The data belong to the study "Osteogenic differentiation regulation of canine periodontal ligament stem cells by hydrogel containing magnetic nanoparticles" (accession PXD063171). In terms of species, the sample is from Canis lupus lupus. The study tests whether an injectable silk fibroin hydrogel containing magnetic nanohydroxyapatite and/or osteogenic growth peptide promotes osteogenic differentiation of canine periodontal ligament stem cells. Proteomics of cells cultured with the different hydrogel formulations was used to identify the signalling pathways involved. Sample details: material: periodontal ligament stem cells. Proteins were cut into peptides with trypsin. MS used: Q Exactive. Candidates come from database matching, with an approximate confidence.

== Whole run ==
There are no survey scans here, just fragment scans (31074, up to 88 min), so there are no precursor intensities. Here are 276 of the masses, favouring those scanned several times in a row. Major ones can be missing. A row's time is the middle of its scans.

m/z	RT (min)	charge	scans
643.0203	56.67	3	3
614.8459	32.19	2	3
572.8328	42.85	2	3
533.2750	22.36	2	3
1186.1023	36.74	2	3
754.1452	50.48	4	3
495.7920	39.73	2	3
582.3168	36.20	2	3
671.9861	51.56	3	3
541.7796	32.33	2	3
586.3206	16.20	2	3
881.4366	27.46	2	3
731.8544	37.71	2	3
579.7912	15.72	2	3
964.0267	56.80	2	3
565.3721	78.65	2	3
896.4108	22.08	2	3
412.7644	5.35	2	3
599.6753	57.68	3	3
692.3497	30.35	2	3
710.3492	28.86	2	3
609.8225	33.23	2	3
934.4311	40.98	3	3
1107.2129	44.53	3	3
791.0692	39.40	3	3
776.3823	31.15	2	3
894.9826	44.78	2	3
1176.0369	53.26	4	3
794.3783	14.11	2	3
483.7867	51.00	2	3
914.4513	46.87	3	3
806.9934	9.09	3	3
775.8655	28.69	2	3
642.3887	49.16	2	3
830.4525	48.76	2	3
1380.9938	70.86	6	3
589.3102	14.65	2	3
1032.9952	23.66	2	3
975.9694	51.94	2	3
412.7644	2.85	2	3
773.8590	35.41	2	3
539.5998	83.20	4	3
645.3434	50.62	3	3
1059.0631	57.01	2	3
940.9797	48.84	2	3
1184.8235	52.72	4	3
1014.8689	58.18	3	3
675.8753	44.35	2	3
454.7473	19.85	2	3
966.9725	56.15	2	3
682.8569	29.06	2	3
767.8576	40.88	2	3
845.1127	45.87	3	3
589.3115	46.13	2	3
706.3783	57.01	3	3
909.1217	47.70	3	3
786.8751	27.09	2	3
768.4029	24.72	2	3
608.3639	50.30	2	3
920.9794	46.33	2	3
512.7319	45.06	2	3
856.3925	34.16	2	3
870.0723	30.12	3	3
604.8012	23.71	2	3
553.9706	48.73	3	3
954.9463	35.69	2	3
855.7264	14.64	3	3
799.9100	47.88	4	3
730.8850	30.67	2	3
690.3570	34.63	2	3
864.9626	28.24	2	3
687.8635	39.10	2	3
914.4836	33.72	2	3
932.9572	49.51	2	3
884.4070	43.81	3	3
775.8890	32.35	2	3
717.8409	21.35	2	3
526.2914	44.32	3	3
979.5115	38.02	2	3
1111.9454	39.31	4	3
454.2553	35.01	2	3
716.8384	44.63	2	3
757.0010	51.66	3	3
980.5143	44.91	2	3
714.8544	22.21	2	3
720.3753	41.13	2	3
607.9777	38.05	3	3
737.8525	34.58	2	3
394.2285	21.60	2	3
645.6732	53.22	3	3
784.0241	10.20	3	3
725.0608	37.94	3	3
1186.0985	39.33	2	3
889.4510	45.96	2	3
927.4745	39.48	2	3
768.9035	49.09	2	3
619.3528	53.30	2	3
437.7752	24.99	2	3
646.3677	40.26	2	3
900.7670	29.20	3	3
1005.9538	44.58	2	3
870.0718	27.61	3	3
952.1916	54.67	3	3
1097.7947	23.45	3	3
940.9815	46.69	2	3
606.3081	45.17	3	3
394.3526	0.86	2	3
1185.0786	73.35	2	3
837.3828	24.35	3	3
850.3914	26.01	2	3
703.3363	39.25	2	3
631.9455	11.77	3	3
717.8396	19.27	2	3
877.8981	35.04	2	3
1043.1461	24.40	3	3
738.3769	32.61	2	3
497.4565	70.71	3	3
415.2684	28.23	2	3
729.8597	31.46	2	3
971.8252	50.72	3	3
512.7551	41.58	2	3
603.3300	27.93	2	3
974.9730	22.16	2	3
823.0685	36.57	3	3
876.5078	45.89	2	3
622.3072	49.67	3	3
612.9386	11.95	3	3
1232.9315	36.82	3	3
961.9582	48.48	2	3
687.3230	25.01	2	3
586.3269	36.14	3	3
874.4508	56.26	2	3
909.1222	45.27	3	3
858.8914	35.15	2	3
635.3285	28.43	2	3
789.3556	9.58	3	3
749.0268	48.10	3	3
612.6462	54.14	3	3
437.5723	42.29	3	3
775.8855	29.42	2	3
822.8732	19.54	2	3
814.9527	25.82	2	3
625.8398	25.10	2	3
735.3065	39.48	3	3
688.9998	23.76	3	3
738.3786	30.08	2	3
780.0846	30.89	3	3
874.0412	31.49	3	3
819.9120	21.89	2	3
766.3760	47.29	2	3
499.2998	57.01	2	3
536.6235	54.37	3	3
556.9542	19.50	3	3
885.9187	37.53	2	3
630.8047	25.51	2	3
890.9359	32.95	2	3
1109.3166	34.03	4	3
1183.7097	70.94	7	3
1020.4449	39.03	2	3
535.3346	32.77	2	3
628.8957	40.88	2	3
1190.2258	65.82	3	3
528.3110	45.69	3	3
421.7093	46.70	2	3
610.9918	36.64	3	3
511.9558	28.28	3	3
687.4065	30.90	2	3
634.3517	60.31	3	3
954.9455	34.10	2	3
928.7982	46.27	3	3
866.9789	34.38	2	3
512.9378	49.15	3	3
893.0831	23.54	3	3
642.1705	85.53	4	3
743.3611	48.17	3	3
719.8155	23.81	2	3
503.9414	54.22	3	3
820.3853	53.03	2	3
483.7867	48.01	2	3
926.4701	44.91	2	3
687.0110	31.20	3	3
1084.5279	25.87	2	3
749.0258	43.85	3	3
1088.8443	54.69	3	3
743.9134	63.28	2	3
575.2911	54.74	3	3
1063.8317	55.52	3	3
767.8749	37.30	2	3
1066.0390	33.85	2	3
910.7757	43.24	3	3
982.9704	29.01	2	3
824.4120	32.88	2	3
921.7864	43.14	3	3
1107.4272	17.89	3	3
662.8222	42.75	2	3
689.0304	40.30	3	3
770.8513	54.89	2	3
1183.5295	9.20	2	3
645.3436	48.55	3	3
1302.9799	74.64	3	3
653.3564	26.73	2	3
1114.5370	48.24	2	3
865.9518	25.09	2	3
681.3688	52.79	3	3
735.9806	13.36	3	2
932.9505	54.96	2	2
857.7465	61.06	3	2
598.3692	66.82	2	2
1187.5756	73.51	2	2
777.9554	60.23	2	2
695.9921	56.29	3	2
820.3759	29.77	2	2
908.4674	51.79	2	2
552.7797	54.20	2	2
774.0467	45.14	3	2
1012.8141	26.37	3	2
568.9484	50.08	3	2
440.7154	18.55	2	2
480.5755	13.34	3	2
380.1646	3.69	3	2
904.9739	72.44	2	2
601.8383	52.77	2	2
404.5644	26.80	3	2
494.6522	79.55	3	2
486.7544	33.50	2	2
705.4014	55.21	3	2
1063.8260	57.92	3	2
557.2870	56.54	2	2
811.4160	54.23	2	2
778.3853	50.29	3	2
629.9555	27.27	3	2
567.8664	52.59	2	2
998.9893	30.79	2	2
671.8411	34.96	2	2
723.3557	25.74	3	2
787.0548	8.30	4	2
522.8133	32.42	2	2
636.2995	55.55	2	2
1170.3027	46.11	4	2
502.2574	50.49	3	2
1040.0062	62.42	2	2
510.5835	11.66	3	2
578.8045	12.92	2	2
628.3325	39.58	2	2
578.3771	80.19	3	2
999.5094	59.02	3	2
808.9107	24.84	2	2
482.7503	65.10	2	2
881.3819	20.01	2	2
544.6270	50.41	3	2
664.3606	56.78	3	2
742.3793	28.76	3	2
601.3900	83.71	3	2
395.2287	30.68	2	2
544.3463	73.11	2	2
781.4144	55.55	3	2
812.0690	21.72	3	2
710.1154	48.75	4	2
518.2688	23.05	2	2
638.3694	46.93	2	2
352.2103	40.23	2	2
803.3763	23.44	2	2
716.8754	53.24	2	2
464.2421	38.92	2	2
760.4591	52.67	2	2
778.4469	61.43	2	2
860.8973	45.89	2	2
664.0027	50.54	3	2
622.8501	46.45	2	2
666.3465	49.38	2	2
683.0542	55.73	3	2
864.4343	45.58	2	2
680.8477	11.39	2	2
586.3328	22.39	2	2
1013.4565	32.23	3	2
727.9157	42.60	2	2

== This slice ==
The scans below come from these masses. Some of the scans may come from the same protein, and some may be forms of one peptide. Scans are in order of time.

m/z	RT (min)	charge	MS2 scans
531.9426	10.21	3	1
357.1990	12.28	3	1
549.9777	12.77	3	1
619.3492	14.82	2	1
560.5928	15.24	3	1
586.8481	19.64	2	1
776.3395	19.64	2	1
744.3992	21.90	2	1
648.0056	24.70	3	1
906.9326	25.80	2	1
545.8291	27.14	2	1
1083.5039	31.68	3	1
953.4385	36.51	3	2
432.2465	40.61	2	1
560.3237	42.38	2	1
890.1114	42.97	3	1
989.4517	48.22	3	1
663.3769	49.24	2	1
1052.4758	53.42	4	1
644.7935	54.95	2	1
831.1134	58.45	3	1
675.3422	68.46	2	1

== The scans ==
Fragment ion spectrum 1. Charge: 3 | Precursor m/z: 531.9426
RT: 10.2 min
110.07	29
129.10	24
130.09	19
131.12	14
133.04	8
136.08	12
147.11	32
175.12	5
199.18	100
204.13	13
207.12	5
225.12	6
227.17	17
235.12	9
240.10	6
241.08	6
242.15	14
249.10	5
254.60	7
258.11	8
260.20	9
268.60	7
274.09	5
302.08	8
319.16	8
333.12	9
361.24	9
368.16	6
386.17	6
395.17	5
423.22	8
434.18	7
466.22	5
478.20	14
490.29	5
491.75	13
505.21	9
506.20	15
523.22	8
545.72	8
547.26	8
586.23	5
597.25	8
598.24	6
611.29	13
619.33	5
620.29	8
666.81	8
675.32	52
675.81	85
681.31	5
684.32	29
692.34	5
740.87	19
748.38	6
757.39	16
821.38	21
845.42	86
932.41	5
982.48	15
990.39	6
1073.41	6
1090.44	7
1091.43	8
Fragment assignments: [(147.11, "y1 +K"), (260.20, "y2 +I"), (361.24, "y3 +T"), (490.29, "y4 +E"), (619.33, "y5 +E"), (748.38, "y6 +E"), (845.42, "y7 +P"), (423.22, "y7^2"), (982.48, "y8 +H"), (491.75, "y8^2"), (620.29, "y10^2 +EQ"), (684.32, "y11^2 +Q"), (740.87, "y12^2 +I"), (227.17, "b2 +LI"), (129.10, "y1-18"), (130.09, "y1-17"), (547.26, "y9-17^2"), (611.29, "y10-18^2"), (675.32, "y11-18^2"), (675.81, "y11-17^2"), (199.18, "a2"), (207.12, "int(HP-28)"), (235.12, "int(HP)"), (240.10, "int(QE-18)"), (242.15, "int(IQ)"), (258.11, "int(QE)"), (368.16, "int(QEQ-18)"), (386.17, "int(QEQ)"), (395.17, "int(EQH)"), (523.22, "int(QEQH)"), (586.23, "int(PEEET)"), (110.07, "imm H")]
Proposed peptide: LIQEQHPEEETIK [0.99]

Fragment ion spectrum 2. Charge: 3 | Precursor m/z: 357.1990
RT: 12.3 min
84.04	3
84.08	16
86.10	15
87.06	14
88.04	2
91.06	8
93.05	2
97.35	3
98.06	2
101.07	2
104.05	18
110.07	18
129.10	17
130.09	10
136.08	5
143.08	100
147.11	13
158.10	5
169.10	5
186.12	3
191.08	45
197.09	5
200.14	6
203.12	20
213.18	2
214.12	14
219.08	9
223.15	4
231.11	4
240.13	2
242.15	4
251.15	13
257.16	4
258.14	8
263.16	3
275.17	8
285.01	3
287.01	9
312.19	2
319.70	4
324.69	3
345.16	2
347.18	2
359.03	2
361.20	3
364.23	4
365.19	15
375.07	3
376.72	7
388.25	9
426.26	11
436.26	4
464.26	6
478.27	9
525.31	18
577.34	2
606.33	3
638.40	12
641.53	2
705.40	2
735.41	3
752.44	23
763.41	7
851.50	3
Fragment assignments: [(147.11, "y1 +K"), (275.17, "y2 +Q"), (388.25, "y3 +I"), (525.31, "y4 +H"), (263.16, "y4^2"), (638.40, "y5 +L"), (319.70, "y5^2"), (752.44, "y6 +N"), (376.72, "y6^2"), (851.50, "y7 +V"), (426.26, "y7^2"), (219.08, "b2 +SM"), (129.10, "y1-18"), (130.09, "y1-17"), (257.16, "y2-18"), (258.14, "y2-17"), (735.41, "y6-17"), (191.08, "a2"), (186.12, "int(VN-28)"), (203.12, "int(MV-28)"), (214.12, "int(VN)"), (223.15, "int(LH-28)"), (231.11, "int(MV)"), (242.15, "int(IQ)"), (251.15, "int(LH)"), (345.16, "int(MVN)"), (364.23, "int(LHI)"), (365.19, "int(NLH)"), (464.26, "int(VNLH)"), (478.27, "int(NLHI)"), (84.04, "imm Q-17"), (84.08, "imm K-17"), (86.10, "imm L/I"), (87.06, "imm N"), (101.07, "imm Q"), (104.05, "imm M"), (110.07, "imm H")]
Proposed peptide: SMVNLHIQK [0.99]

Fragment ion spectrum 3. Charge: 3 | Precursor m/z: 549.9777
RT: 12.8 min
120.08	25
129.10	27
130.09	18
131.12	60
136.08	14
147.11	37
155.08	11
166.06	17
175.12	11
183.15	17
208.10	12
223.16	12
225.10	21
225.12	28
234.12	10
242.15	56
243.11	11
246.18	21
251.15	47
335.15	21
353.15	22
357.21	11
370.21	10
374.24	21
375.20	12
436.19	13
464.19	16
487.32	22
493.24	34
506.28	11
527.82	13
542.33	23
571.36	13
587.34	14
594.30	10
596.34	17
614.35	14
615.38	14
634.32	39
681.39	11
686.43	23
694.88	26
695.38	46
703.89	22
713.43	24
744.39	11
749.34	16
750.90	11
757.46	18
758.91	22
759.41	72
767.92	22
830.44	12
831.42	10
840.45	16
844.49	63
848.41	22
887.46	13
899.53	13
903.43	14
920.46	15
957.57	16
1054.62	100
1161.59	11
Fragment assignments: [(147.11, "y1 +K"), (246.18, "y2 +V"), (374.24, "y3 +Q"), (487.32, "y4 +I"), (615.38, "y5 +Q"), (757.46, "y7 +AA"), (844.49, "y8 +S"), (957.57, "y9 +L"), (1054.62, "y10 +P"), (527.82, "y10^2"), (596.34, "y11^2 +H"), (703.89, "y13^2 +QS"), (767.92, "y14^2 +Q"), (242.15, "b2 +LQ"), (370.21, "b3 +Q"), (594.30, "b5 +SH"), (1161.59, "b11"), (129.10, "y1-18"), (130.09, "y1-17"), (357.21, "y3-17"), (587.34, "y11-18^2"), (694.88, "y13-18^2"), (695.38, "y13-17^2"), (758.91, "y14-18^2"), (759.41, "y14-17^2"), (225.12, "b2-17"), (225.10, "int(SH)"), (335.15, "int(QSH-18)"), (353.15, "int(QSH)")]
Proposed peptide: LQQSHPLSAAQIQVK [0.99]

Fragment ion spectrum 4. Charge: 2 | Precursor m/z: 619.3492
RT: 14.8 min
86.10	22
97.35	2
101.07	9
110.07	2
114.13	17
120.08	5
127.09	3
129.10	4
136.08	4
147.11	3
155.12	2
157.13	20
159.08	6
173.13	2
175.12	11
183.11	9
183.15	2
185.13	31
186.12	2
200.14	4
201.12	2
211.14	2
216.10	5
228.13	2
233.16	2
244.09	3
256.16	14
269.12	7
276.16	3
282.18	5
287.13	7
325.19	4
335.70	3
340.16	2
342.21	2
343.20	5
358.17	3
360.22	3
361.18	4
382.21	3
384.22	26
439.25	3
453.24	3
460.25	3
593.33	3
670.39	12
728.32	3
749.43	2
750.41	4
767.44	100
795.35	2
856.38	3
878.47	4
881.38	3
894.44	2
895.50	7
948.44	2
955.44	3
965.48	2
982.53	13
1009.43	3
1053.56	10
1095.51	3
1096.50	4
Fragment assignments: [(175.12, "y1 +R"), (361.18, "y3 +AD"), (460.25, "y4 +V"), (670.39, "y6 +PI"), (335.70, "y6^2"), (767.44, "y7 +P"), (384.22, "y7^2"), (895.50, "y8 +Q"), (982.53, "y9 +S"), (1053.56, "y10 +A"), (185.13, "b2 +AL"), (256.16, "b3 +A"), (343.20, "b4 +S"), (749.43, "y7-18"), (750.41, "y7-17"), (878.47, "y8-17"), (439.25, "y8-18^2"), (325.19, "b4-18"), (453.24, "b5-18"), (157.13, "a2"), (159.08, "int(AS)"), (183.15, "int(PI-28)"), (211.14, "int(PI)"), (216.10, "int(SQ)"), (269.12, "int(ASQ-18)"), (287.13, "int(ASQ)"), (593.33, "int(PPIVAD)"), (86.10, "imm L/I"), (101.07, "imm Q")]
Proposed peptide: ALASQPPIVADR [0.99]

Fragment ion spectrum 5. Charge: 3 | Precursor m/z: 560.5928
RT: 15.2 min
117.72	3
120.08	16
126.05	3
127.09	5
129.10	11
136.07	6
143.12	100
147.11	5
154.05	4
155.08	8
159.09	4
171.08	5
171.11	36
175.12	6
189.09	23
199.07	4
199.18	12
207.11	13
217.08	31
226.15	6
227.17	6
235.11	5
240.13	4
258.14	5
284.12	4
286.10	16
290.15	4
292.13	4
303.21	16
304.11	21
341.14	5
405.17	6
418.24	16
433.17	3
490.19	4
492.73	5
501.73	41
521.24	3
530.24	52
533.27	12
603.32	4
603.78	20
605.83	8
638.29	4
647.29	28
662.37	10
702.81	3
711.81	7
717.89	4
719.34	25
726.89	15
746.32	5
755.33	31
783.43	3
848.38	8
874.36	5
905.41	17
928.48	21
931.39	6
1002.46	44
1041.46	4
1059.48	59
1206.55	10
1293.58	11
Fragment assignments: [(147.11, "y1 +K"), (303.21, "y2 +R"), (418.24, "y3 +D"), (533.27, "y4 +D"), (719.34, "y5 +W"), (848.38, "y6 +E"), (905.41, "y7 +G"), (1002.46, "y8 +P"), (501.73, "y8^2"), (1059.48, "y9 +G"), (530.24, "y9^2"), (1206.55, "y10 +F"), (603.78, "y10^2"), (1293.58, "y11 +S"), (647.29, "y11^2"), (711.81, "y12^2 +E"), (755.33, "y13^2 +S"), (171.11, "b2 +AV"), (258.14, "b3 +S"), (129.10, "y1-18"), (492.73, "y8-18^2"), (1041.46, "y9-18"), (521.24, "y9-18^2"), (638.29, "y11-18^2"), (702.81, "y12-18^2"), (746.32, "y13-18^2"), (240.13, "b3-18"), (143.12, "a2"), (127.09, "int(GP-28)"), (155.08, "int(GP)"), (189.09, "int(SE-28)"), (199.07, "int(SE-18)"), (207.11, "int(SF-28)"), (217.08, "int(SE)"), (235.11, "int(SF)"), (284.12, "int(PGE)"), (286.10, "int(SES-18)"), (292.13, "int(SFG)"), (304.11, "int(SES)"), (341.14, "int(GPGE)"), (120.08, "imm F"), (159.09, "imm W")]
Proposed peptide: AVSESFGPGEWDDRK [0.99]

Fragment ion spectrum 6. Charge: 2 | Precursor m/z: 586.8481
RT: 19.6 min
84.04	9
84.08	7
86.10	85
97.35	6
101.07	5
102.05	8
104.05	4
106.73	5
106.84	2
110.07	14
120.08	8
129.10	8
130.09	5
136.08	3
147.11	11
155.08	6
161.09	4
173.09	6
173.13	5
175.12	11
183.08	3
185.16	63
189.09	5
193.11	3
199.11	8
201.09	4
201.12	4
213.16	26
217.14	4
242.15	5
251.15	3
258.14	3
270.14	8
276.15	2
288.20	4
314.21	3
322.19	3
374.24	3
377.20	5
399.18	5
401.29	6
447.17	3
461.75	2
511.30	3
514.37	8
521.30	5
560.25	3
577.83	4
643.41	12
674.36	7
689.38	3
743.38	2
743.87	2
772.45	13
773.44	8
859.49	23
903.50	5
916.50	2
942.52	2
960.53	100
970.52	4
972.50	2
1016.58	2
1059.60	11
Fragment assignments: [(175.12, "y1 +R"), (288.20, "y2 +L"), (401.29, "y3 +I"), (514.37, "y4 +I"), (643.41, "y5 +E"), (772.45, "y6 +E"), (859.49, "y7 +S"), (960.53, "y8 +T"), (1059.60, "y9 +V"), (213.16, "b2 +IV"), (314.21, "b3 +T"), (942.52, "y8-18"), (521.30, "y9-18^2"), (185.16, "a2"), (161.09, "int(TS-28)"), (173.13, "int(VT-28)"), (189.09, "int(TS)"), (201.12, "int(VT)"), (447.17, "int(TSEE)"), (84.04, "imm E-18"), (86.10, "imm L/I"), (102.05, "imm E")]
Proposed peptide: IVTSEEIILR [0.99]

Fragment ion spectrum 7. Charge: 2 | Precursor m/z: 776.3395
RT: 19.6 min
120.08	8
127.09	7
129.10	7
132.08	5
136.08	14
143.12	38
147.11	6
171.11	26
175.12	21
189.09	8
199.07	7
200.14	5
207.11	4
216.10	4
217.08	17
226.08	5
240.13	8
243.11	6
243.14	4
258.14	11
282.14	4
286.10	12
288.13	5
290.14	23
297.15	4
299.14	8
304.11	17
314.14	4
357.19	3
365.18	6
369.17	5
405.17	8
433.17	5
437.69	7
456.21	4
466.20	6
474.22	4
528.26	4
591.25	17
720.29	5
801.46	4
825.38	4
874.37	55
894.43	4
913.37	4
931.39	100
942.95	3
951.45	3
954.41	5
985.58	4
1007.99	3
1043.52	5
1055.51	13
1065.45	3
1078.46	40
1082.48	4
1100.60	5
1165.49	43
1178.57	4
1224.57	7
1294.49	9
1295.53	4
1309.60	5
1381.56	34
Compared with scan 5, this peptide measures about 128.09 Da lighter. The peaks in common include that scan's b2 and b3. Shifted by that mass: that scan's y2 to 175.12 (y1 here), y3 to 290.14 (y2 here), y4 to 405.17 (y3 here), y5 to 591.25 (y4 here), y6 to 720.29 (y5 here).
Fragment assignments: [(175.12, "y1 +R"), (290.14, "y2 +D"), (405.17, "y3 +D"), (591.25, "y4 +W"), (720.29, "y5 +E"), (874.37, "y7 +PG"), (437.69, "y7^2"), (931.39, "y8 +G"), (466.20, "y8^2"), (1078.46, "y9 +F"), (1165.49, "y10 +S"), (1381.56, "y12 +SE"), (171.11, "b2 +AV"), (258.14, "b3 +S"), (474.22, "b5 +ES"), (913.37, "y8-18"), (240.13, "b3-18"), (369.17, "b4-18"), (143.12, "a2"), (189.09, "int(SE-28)"), (199.07, "int(SE-18)"), (217.08, "int(SE)"), (286.10, "int(SES-18)"), (304.11, "int(SES)"), (120.08, "imm F")]
Proposed peptide: AVSESFGPGEWDDR [0.99]

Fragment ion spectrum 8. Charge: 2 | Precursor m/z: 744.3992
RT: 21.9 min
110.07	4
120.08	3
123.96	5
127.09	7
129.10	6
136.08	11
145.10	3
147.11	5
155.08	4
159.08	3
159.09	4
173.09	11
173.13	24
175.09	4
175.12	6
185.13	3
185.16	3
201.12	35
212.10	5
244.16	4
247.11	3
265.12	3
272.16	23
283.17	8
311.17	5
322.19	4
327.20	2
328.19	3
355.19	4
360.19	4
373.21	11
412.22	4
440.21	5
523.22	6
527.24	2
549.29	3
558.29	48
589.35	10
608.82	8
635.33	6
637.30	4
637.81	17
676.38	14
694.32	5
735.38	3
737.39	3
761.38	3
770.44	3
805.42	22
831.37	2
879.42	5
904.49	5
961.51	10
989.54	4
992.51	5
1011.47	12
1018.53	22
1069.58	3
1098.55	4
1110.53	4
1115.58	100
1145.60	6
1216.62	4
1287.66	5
Fragment assignments: [(175.12, "y1 +R"), (322.19, "y2 +F"), (676.38, "y6"), (805.42, "y7 +E"), (904.49, "y8 +V"), (961.51, "y9 +G"), (1018.53, "y10 +G"), (1115.58, "y11 +P"), (558.29, "y11^2"), (1216.62, "y12 +T"), (608.82, "y12^2"), (1287.66, "y13 +A"), (201.12, "b2 +SL"), (272.16, "b3 +A"), (373.21, "b4 +T"), (1098.55, "y11-17"), (549.29, "y11-18^2"), (635.33, "y13-18^2"), (355.19, "b4-18"), (173.13, "a2"), (244.16, "a3"), (735.38, "precursor-18^2"), (127.09, "int(PG-28)"), (145.10, "int(AT-28)"), (155.08, "int(PG)"), (173.09, "int(AT)"), (185.13, "int(LA)"), (212.10, "int(PGG)"), (311.17, "int(PGGV)"), (440.21, "int(PGGVE)"), (527.24, "int(PGGVES)"), (120.08, "imm F")]
Proposed peptide: SLATPGGVESPAVFR [0.99]

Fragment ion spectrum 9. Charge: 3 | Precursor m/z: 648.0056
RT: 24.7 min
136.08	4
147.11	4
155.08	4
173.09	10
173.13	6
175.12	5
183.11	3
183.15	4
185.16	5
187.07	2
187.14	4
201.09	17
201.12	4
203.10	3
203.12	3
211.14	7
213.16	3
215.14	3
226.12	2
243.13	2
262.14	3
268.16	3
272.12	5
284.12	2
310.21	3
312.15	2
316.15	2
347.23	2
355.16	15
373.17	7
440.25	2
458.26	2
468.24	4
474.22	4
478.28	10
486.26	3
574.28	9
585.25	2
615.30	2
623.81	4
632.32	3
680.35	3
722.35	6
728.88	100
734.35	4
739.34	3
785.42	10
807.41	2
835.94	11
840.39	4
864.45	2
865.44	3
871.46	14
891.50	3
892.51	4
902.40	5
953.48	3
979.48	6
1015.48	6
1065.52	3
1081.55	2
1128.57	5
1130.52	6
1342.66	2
Fragment assignments: [(175.12, "y1 +R"), (478.28, "y4 +FVG"), (722.35, "y6 +ED"), (574.28, "y10^2"), (623.81, "y11^2 +V"), (680.35, "y12^2 +L"), (728.88, "y13^2 +P"), (785.42, "y14^2 +I"), (835.94, "y15^2 +T"), (871.46, "y16^2 +A"), (201.09, "b2 +AE"), (272.12, "b3 +A"), (373.17, "b4 +T"), (486.26, "b5 +I"), (892.51, "b9"), (1130.52, "y10-17"), (615.30, "y11-17^2"), (1342.66, "y12-17"), (355.16, "b4-18"), (468.24, "b5-18"), (173.09, "a2"), (458.26, "a5"), (155.08, "int(PG)"), (183.15, "int(IP-28)"), (185.16, "int(LV-28)"), (187.14, "int(TI-28)"), (211.14, "int(IP)"), (213.16, "int(LV)"), (215.14, "int(TI)"), (310.21, "int(PLV)")]
Proposed peptide: AEATIPLVPGRDEDFVGR [0.99]

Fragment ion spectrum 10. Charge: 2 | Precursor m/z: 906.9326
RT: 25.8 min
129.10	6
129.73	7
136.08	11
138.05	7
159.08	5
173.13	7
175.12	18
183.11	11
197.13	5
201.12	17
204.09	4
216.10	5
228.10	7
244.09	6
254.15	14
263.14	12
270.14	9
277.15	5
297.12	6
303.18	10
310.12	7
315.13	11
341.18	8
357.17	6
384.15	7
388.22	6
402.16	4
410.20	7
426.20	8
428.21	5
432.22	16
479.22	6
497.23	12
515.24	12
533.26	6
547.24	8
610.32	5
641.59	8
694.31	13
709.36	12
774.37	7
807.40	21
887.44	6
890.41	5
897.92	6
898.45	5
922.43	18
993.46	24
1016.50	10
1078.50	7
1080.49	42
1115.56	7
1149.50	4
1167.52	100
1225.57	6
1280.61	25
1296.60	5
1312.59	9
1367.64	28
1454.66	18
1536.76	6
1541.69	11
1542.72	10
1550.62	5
Fragment assignments: [(175.12, "y1 +R"), (303.18, "y2 +Q"), (432.22, "y3 +E"), (547.24, "y4 +D"), (694.31, "y5 +F"), (807.40, "y6 +L"), (922.43, "y7 +D"), (993.46, "y8 +A"), (497.23, "y8^2"), (1080.49, "y9 +S"), (1167.52, "y10 +S"), (1280.61, "y11 +I"), (1367.64, "y12 +S"), (1454.66, "y13 +S"), (1541.69, "y14 +S"), (201.12, "b2 +LS"), (533.26, "b6"), (1149.50, "y10-18"), (183.11, "b2-18"), (254.15, "b3-18"), (341.18, "b4-18"), (428.21, "b5-18"), (515.24, "b6-18"), (173.13, "a2"), (897.92, "precursor-18^2"), (159.08, "int(SA)")]
Proposed peptide: LSASSSISSADLFDEQR [0.99]

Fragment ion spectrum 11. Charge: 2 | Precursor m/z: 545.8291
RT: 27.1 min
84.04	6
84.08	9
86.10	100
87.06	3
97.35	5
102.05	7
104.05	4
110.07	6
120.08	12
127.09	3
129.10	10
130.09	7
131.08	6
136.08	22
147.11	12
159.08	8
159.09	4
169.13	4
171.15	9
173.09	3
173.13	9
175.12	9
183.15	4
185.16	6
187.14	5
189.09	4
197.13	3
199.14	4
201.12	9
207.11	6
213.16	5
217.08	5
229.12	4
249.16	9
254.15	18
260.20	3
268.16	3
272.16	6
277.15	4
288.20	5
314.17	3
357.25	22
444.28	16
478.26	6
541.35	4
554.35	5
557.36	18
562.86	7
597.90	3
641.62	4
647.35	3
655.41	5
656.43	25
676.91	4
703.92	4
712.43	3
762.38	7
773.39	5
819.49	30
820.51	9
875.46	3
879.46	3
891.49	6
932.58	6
Fragment assignments: [(147.11, "y1 +K"), (260.20, "y2 +I"), (357.25, "y3 +P"), (444.28, "y4 +S"), (557.36, "y5 +L"), (656.43, "y6 +V"), (819.49, "y7 +Y"), (932.58, "y8 +L"), (159.08, "b2 +AS"), (272.16, "b3 +L"), (129.10, "y1-18"), (130.09, "y1-17"), (254.15, "b3-18"), (131.08, "a2"), (173.13, "int(SL-28)"), (185.16, "int(VL-28)"), (201.12, "int(SL)"), (213.16, "int(VL)"), (249.16, "int(LY-28)"), (277.15, "int(LY)"), (84.08, "imm K-17"), (86.10, "imm L/I"), (136.08, "imm Y")]
Proposed peptide: ASLYVLSPIK [0.99]

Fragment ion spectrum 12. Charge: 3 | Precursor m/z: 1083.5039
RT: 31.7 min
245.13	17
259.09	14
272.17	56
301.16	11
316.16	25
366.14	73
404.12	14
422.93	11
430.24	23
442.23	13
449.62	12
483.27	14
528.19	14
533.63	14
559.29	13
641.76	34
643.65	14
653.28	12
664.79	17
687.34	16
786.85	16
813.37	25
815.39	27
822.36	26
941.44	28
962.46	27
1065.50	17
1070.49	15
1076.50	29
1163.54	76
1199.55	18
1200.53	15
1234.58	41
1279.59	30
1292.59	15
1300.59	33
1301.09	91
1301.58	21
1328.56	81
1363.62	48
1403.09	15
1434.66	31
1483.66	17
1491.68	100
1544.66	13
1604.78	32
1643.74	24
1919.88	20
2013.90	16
Fragment assignments: [(272.17, "y2 +PR"), (430.24, "y4 +SA"), (559.29, "y5 +E"), (687.34, "y6 +Q"), (815.39, "y7 +Q"), (962.46, "y8 +F"), (1076.50, "y9 +N"), (1163.54, "y10 +S"), (1234.58, "y11 +A"), (1363.62, "y12 +E"), (1434.66, "y13 +A"), (1491.68, "y14 +G"), (1604.78, "y15 +L"), (941.44, "b9"), (1070.49, "b10 +E"), (1199.55, "b11 +E"), (1328.56, "b12 +E"), (664.79, "b12^2"), (786.85, "b14^2 +PF"), (1643.74, "b15 +A"), (822.36, "b15^2"), (2013.90, "b19"), (813.37, "b15-18^2"), (245.13, "int(PF)"), (259.09, "int(EE)"), (316.16, "int(PFA)")]
Proposed peptide: QRDQGEAGVEEEPFALGAEASNFQQESAPR picked at isotope +1 [0.99]

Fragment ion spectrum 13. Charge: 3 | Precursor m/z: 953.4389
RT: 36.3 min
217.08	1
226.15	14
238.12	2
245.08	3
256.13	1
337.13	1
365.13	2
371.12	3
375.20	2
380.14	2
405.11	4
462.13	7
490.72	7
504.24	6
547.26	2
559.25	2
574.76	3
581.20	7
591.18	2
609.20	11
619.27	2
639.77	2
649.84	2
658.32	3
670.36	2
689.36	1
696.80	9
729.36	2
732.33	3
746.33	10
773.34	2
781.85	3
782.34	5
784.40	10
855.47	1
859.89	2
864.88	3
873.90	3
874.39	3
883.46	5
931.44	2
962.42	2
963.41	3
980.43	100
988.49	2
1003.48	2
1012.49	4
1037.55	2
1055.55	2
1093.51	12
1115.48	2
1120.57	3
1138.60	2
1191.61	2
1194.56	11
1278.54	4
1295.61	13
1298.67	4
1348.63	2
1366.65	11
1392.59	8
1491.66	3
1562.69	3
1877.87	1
Fragment assignments: [(375.20, "y3 +AER"), (504.24, "y4 +E"), (619.27, "y5 +D"), (782.34, "y6 +Y"), (980.43, "y8 +PT"), (490.72, "y8^2"), (1093.51, "y9 +L"), (547.26, "y9^2"), (1194.56, "y10 +T"), (1295.61, "y11 +T"), (1366.65, "y12 +A"), (1012.49, "y18^2"), (245.08, "b2 +DE"), (405.11, "b3 +C(+57.02)"), (462.13, "b4 +G"), (609.20, "b5 +F"), (1115.48, "b10"), (1278.54, "b11 +Y"), (639.77, "b11^2"), (1392.59, "b12 +N"), (696.80, "b12^2"), (1491.66, "b13 +V"), (746.33, "b13^2"), (1562.69, "b14 +A"), (781.85, "b14^2"), (1877.87, "b17 +TTL"), (962.42, "y8-18"), (963.41, "y8-17"), (1348.63, "y12-18"), (1003.48, "y18-18^2"), (591.18, "b5-18"), (773.34, "b14-17^2"), (873.90, "b16-18^2"), (874.39, "b16-17^2"), (217.08, "a2"), (581.20, "a5"), (226.15, "int(PK)"), (365.13, "int(C(+57.02)GF)"), (380.14, "int(TYD)"), (559.25, "int(PPSYN)"), (658.32, "int(PPSYNV)"), (670.36, "int(PKPPSY)")]
Proposed peptide: DEC(+57.02)GFPKPPSYNVATTLPTYDEAER picked at isotope +1 [0.99]

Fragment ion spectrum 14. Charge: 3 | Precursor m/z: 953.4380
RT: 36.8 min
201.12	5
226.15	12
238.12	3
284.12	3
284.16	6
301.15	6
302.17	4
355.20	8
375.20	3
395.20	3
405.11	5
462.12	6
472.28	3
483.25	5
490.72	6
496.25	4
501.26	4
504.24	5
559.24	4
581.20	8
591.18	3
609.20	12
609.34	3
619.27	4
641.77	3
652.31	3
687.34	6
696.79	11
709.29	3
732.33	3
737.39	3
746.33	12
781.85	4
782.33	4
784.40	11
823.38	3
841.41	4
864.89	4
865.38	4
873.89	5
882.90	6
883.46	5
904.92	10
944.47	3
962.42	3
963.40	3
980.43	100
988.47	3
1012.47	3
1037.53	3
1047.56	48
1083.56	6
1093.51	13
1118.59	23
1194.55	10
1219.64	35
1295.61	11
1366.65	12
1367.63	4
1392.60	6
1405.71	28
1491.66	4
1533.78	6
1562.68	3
Fragment assignments: [(375.20, "y3 +AER"), (504.24, "y4 +E"), (619.27, "y5 +D"), (782.33, "y6 +Y"), (980.43, "y8 +PT"), (490.72, "y8^2"), (1093.51, "y9 +L"), (1194.55, "y10 +T"), (1295.61, "y11 +T"), (1366.65, "y12 +A"), (1012.47, "y18^2"), (405.11, "b3 +DEC(+57.02)"), (462.12, "b4 +G"), (609.20, "b5 +F"), (1392.60, "b12"), (696.79, "b12^2"), (1491.66, "b13 +V"), (746.33, "b13^2"), (1562.68, "b14 +A"), (781.85, "b14^2"), (882.90, "b16^2 +TT"), (962.42, "y8-18"), (963.40, "y8-17"), (591.18, "b5-18"), (873.89, "b16-18^2"), (581.20, "a5"), (226.15, "int(PK)")]
Proposed peptide: DEC(+57.02)GFPKPPSYNVATTLPTYDEAER picked at isotope +1 [0.99]

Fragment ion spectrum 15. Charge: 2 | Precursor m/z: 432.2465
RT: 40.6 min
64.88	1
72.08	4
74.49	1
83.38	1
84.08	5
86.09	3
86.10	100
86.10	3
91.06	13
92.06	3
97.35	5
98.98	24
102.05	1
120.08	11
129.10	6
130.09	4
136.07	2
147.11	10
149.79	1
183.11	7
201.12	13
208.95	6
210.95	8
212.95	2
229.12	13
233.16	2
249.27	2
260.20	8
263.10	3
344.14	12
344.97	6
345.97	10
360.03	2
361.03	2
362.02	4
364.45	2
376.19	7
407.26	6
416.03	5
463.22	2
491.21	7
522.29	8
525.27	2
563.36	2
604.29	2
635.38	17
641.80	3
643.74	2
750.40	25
Fragment assignments: [(147.11, "y1 +K"), (260.20, "y2 +L"), (407.26, "y3 +F"), (522.29, "y4 +D"), (635.38, "y5 +L"), (750.40, "y6 +D"), (229.12, "b2 +LD"), (604.29, "b5 +LDF"), (129.10, "y1-18"), (130.09, "y1-17"), (201.12, "a2"), (263.10, "int(DF)"), (344.14, "int(DLD)"), (376.19, "int(LDF)"), (491.21, "int(DLDF)"), (84.08, "imm K-17"), (86.10, "imm L/I"), (120.08, "imm F")]
Proposed peptide: LDLDFLK [0.99]

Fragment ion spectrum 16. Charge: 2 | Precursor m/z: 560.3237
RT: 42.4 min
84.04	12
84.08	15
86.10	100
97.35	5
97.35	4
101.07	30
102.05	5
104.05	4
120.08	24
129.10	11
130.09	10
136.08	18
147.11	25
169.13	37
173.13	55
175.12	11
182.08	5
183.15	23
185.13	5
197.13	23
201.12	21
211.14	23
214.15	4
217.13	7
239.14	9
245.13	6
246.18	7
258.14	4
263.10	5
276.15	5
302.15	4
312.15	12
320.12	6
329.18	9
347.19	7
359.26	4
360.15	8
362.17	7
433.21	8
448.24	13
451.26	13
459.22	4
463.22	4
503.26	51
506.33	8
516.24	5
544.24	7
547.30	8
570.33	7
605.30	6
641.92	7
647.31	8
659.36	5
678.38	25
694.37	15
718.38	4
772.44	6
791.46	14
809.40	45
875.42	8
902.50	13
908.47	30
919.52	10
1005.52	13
Fragment assignments: [(147.11, "y1 +K"), (246.18, "y2 +V"), (359.26, "y3 +L"), (506.33, "y4 +F"), (678.38, "y6 +GD"), (791.46, "y7 +I"), (919.52, "y8 +Q"), (201.12, "b2 +SL"), (329.18, "b3 +Q"), (129.10, "y1-18"), (130.09, "y1-17"), (902.50, "y8-17"), (451.26, "y8-18^2"), (312.15, "b3-17"), (173.13, "a2"), (320.12, "int(GDF)"), (433.21, "int(IGDF)"), (84.04, "imm Q-17"), (84.08, "imm K-17"), (86.10, "imm L/I"), (101.07, "imm Q"), (120.08, "imm F")]
Proposed peptide: SLQIGDFLVK [0.99]

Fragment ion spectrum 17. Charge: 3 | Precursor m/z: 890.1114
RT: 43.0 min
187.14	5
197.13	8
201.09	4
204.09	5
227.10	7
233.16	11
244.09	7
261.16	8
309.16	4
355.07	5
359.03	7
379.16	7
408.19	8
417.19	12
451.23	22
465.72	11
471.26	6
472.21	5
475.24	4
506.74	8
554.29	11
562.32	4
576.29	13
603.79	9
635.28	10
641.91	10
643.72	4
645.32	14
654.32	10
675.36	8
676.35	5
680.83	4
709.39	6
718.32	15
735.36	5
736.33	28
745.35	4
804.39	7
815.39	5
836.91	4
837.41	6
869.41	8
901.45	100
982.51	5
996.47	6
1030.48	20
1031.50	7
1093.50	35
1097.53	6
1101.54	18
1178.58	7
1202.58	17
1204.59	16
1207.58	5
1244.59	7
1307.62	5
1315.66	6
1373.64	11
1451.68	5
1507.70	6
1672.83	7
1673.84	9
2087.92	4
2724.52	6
Fragment assignments: [(475.24, "y3 +YHR"), (576.29, "y4 +T"), (675.36, "y5 +V"), (804.39, "y6 +E"), (901.45, "y7 +P"), (451.23, "y7^2"), (1030.48, "y8 +E"), (1101.54, "y9 +A"), (1202.58, "y10 +T"), (1315.66, "y11 +L"), (1672.83, "y14 +PPY"), (836.91, "y14^2"), (1204.59, "y20^2"), (261.16, "b2 +FI"), (996.47, "b8"), (506.74, "y8-18^2"), (233.16, "a2"), (201.09, "int(AE)"), (227.10, "int(EP)"), (309.16, "int(PPN)"), (471.26, "int(PPYL)"), (472.21, "int(PPNY)"), (635.28, "int(PPNYY)"), (736.33, "int(PPNYYT)"), (837.41, "y14^2 13C"), (1673.84, "y14 13C")]
Proposed peptide: FIPPNYYTPPYLTAEPEVTYHR [0.99]

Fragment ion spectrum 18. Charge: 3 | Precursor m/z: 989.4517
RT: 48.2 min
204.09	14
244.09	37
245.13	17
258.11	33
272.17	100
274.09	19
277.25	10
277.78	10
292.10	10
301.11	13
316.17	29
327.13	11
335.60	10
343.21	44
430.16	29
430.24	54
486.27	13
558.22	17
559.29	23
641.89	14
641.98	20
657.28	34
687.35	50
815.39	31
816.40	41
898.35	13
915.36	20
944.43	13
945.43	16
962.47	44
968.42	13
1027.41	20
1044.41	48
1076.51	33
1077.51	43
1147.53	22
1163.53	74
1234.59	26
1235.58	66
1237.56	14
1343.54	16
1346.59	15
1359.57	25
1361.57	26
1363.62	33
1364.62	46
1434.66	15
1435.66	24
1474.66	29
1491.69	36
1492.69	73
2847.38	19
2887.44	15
Fragment assignments: [(272.17, "y2 +PR"), (343.21, "y3 +A"), (430.24, "y4 +S"), (559.29, "y5 +E"), (687.35, "y6 +Q"), (815.39, "y7 +Q"), (962.47, "y8 +F"), (1076.51, "y9 +N"), (1234.59, "y11 +AS"), (1363.62, "y12 +E"), (1434.66, "y13 +A"), (1491.69, "y14 +G"), (244.09, "b2 +DQ"), (301.11, "b3 +G"), (430.16, "b4 +E"), (558.22, "b6 +AG"), (657.28, "b7 +V"), (915.36, "b9 +EE"), (1044.41, "b10 +E"), (1359.57, "b13 +PFA"), (1346.59, "y12-17"), (1474.66, "y14-17"), (898.35, "b9-17"), (245.13, "int(PF)"), (258.11, "int(QE)"), (316.17, "int(PFA)"), (486.27, "int(PFALG)"), (816.40, "y7 13C"), (1077.51, "y9 13C"), (1235.58, "y11 13C"), (1364.62, "y12 13C"), (1435.66, "y13 13C"), (1492.69, "y14 13C")]
Proposed peptide: DQGEAGVEEEPFALGAEASNFQQESAPR picked at isotope +3 [0.99]

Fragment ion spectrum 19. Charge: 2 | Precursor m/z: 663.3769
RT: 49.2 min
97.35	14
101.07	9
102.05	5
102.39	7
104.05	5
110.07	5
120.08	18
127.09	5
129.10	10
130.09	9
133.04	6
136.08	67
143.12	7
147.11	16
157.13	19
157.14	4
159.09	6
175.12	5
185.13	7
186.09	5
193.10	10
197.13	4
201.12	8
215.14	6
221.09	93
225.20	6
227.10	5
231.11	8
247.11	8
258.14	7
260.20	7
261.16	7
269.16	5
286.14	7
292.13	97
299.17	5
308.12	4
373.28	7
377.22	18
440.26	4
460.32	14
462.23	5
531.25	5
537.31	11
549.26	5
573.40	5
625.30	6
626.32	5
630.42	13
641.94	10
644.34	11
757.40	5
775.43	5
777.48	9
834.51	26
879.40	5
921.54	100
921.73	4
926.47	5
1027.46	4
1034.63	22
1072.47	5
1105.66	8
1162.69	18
Fragment assignments: [(147.11, "y1 +K"), (260.20, "y2 +I"), (373.28, "y3 +L"), (460.32, "y4 +S"), (573.40, "y5 +L"), (630.42, "y6 +G"), (777.48, "y7 +F"), (834.51, "y8 +G"), (921.54, "y9 +S"), (1034.63, "y10 +I"), (1105.66, "y11 +A"), (1162.69, "y12 +G"), (221.09, "b2 +YG"), (292.13, "b3 +A"), (549.26, "b6 +ISG"), (129.10, "y1-18"), (130.09, "y1-17"), (531.25, "b6-18"), (193.10, "a2"), (157.13, "int(AI-28)"), (185.13, "int(AI)"), (201.12, "int(IS)"), (258.14, "int(ISG)"), (120.08, "imm F"), (136.08, "imm Y")]
Proposed peptide: YGAISGFGLSLIK [0.99]

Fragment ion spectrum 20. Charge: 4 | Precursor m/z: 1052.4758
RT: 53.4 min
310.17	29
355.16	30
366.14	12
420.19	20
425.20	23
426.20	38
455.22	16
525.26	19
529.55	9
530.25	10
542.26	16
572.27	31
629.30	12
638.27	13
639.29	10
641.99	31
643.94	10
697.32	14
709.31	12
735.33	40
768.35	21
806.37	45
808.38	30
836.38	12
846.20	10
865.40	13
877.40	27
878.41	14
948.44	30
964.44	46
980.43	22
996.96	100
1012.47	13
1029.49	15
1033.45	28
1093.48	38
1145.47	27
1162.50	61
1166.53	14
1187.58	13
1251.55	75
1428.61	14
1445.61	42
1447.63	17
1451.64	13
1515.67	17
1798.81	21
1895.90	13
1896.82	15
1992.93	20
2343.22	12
Fragment assignments: [(310.17, "y2 +YK"), (425.20, "y3 +D"), (572.27, "y4 +F"), (735.33, "y5 +Y"), (806.37, "y6 +A"), (877.40, "y7 +A"), (964.44, "y8 +S"), (1093.48, "y9 +E"), (1251.55, "y11 +SA"), (1798.81, "y16"), (948.44, "y17^2 +P"), (1992.93, "y18 +P"), (996.96, "y18^2"), (420.19, "b3 +YQQ"), (1033.45, "b8"), (1162.50, "b9 +E"), (1445.61, "b12 +PGE"), (1145.47, "b9-17"), (355.16, "int(PEQ)"), (426.20, "int(PEQA)"), (455.22, "int(PPPY)"), (525.26, "int(PEQAV)"), (542.26, "int(PPPYS)"), (638.27, "int(PGEPEQ)")]
Proposed peptide: YQQLQNEEEPGEPEQAVGDAPPPYSSISAESAAYFDYK picked at isotope +2 [0.85]; alternatively something else [0.15]

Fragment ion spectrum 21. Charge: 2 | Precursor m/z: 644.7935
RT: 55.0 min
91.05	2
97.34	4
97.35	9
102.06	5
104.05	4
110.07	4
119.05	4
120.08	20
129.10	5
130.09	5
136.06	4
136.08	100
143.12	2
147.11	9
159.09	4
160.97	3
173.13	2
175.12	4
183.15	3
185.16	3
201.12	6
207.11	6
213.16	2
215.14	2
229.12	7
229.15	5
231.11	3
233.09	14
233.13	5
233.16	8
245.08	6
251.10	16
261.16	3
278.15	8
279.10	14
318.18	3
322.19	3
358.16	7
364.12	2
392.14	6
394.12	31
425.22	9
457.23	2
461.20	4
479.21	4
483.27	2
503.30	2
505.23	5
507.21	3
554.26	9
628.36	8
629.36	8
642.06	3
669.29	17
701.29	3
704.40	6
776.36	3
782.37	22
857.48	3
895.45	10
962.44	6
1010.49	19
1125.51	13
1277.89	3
Fragment assignments: [(147.11, "y1 +K"), (278.15, "y2 +M"), (425.22, "y3 +F"), (554.26, "y4 +E"), (669.29, "y5 +D"), (782.37, "y6 +I"), (895.45, "y7 +L"), (1010.49, "y8 +D"), (1125.51, "y9 +D"), (279.10, "b2 +YD"), (394.12, "b3 +D"), (507.21, "b4 +L"), (129.10, "y1-18"), (130.09, "y1-17"), (251.10, "a2"), (479.21, "a4"), (201.12, "int(DL-28)"), (229.12, "int(DL)"), (245.08, "int(DE)"), (358.16, "int(IDE)"), (392.14, "int(DEF)"), (457.23, "int(DDLI)"), (505.23, "int(IDEF)"), (102.06, "imm E"), (104.05, "imm M"), (120.08, "imm F"), (136.08, "imm Y")]
Proposed peptide: YDDLIDEFMK [0.99]

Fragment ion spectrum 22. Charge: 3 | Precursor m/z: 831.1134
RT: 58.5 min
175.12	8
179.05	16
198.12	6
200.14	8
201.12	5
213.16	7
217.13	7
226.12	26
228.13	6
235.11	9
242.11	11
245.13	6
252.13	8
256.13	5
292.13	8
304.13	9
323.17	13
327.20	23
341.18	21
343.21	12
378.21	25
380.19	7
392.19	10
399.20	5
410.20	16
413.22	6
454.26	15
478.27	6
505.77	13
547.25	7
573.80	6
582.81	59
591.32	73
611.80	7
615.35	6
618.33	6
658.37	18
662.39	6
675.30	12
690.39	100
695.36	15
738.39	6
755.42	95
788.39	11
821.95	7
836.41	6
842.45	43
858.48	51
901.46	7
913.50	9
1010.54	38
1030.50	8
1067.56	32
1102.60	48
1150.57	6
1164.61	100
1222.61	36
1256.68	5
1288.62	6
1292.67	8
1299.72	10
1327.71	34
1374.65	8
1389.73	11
Fragment assignments: [(175.12, "y1 +R"), (343.21, "y3 +PA"), (658.37, "y6 +PAF"), (755.42, "y7 +P"), (378.21, "y7^2"), (842.45, "y8 +S"), (1010.54, "y10 +PA"), (505.77, "y10^2"), (1067.56, "y11 +G"), (1164.61, "y12 +P"), (582.81, "y12^2"), (618.33, "y13^2 +A"), (1292.67, "y14 +G"), (1389.73, "y15 +P"), (695.36, "y15^2"), (901.46, "y19^2"), (242.11, "b2 +(+42.01)-AQ"), (341.18, "b3 +V"), (454.26, "b4 +L"), (591.32, "b5 +H"), (690.39, "b6 +V"), (858.48, "b8 +PA"), (478.27, "b9^2 +P"), (1102.60, "b10 +F"), (1256.68, "b12 +PG"), (1327.71, "b13 +A"), (738.39, "y7-17"), (413.22, "y8-17^2"), (573.80, "y12-18^2"), (323.17, "b3-18"), (662.39, "a6"), (1299.72, "a13"), (200.14, "int(QV-28)"), (213.16, "int(VL)"), (217.13, "int(PF-28)"), (226.12, "int(PGA)"), (228.13, "int(QV)"), (245.13, "int(PF)"), (252.13, "int(PGP)"), (256.13, "int(PAS)"), (380.19, "int(PGAPG)"), (399.20, "int(PFPG)"), (410.20, "int(PGPAS)")]
Proposed peptide: (+42.01)-AQVLHVPAPFPGAPGPASPPAFPAR [0.99]

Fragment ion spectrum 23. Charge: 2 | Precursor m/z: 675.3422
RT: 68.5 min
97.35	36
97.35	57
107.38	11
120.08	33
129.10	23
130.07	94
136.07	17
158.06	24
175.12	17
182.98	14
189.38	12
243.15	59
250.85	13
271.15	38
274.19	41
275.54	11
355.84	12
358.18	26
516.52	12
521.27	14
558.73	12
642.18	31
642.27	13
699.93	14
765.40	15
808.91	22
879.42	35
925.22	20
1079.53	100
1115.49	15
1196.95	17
Fragment assignments: [(175.12, "y1 +R"), (274.19, "y2 +V"), (879.42, "y7"), (1079.53, "y9 +SL"), (158.06, "b1 +(+26.02)-M"), (271.15, "b2 +L"), (358.18, "b3 +S"), (130.07, "a1"), (243.15, "a2"), (120.08, "imm F")]
Proposed peptide: (+26.02)-MLSLDFLDDVR [0.85]; alternatively something else [0.15]

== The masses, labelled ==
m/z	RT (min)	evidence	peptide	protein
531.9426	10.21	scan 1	LIQEQHPEEETIK	SPTAN1
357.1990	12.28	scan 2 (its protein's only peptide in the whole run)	SMVNLHIQK	CISD1 (rests on one peptide)
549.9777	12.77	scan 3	LQQSHPLSAAQIQVK	SPTAN1
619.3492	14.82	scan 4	ALASQPPIVADR	SYNPO
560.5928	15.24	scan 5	AVSESFGPGEWDDRK	TMBIM1
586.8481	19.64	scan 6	IVTSEEIILR	NPTN
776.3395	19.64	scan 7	AVSESFGPGEWDDR	TMBIM1
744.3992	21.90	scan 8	SLATPGGVESPAVFR	KANK2
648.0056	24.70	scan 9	AEATIPLVPGRDEDFVGR	NDFIP1
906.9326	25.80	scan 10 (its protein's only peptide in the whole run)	LSASSSISSADLFDEQR	ADP-ribosylation factor GTPase-activating protein 3 (A0A8C0MA44) (rests on one peptide)
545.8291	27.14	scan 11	ASLYVLSPIK	SYNPO
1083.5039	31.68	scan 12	QRDQGEAGVEEEPFALGAEASNFQQESAPR picked at isotope +1	SYNPO
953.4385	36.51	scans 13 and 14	DEC(+57.02)GFPKPPSYNVATTLPTYDEAER picked at isotope +1	NDFIP1
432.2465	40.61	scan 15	LDLDFLK	KANK2
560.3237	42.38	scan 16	SLQIGDFLVK	HARS1
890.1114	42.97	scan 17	FIPPNYYTPPYLTAEPEVTYHR	PDP1
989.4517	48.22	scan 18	DQGEAGVEEEPFALGAEASNFQQESAPR picked at isotope +3	SYNPO
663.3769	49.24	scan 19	YGAISGFGLSLIK	NDFIP1
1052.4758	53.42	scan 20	YQQLQNEEEPGEPEQAVGDAPPPYSSISAESAAYFDYK picked at isotope +2	NDFIP1
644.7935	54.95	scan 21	YDDLIDEFMK	ME2
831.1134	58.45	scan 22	(+42.01)-AQVLHVPAPFPGAPGPASPPAFPAR	KANK2
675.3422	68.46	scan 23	(+26.02)-MLSLDFLDDVR	SEC11A

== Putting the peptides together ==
- Scans 1 and 3: 2 peptides of Spectrin alpha chain, non-erythrocytic 1 (SPTAN1, A0A8I3Q1F4). These scans cover residues 215-227 and 321-335 of its 2498 residues.
- Scans 4, 11, 12 and 18: 4 peptides of Synaptopodin (SYNPO, A0A8C0QHT8). These scans cover residues 510-521, 649-678 and 809-818 of its 1164 residues.
- Scans 5 and 7: 2 peptides of Transmembrane BAX inhibitor motif containing 1 (TMBIM1, A0A8C0P477). These scans cover residues 79-93 of its 311 residues.
- Scans 8, 15 and 22: 3 peptides of KN motif and ankyrin repeat domain-containing protein 2 (KANK2, A0A8P0SLD5). These scans cover residues 2-26, 42-48 and 372-386 of its 975 residues.
- Scans 9, 13, 14, 19 and 20: 4 peptides of Nedd4 family interacting protein 1 (NDFIP1, A0A8C0M5C2). These scans cover residues 19-81, 84-101 and 147-159 of its 265 residues.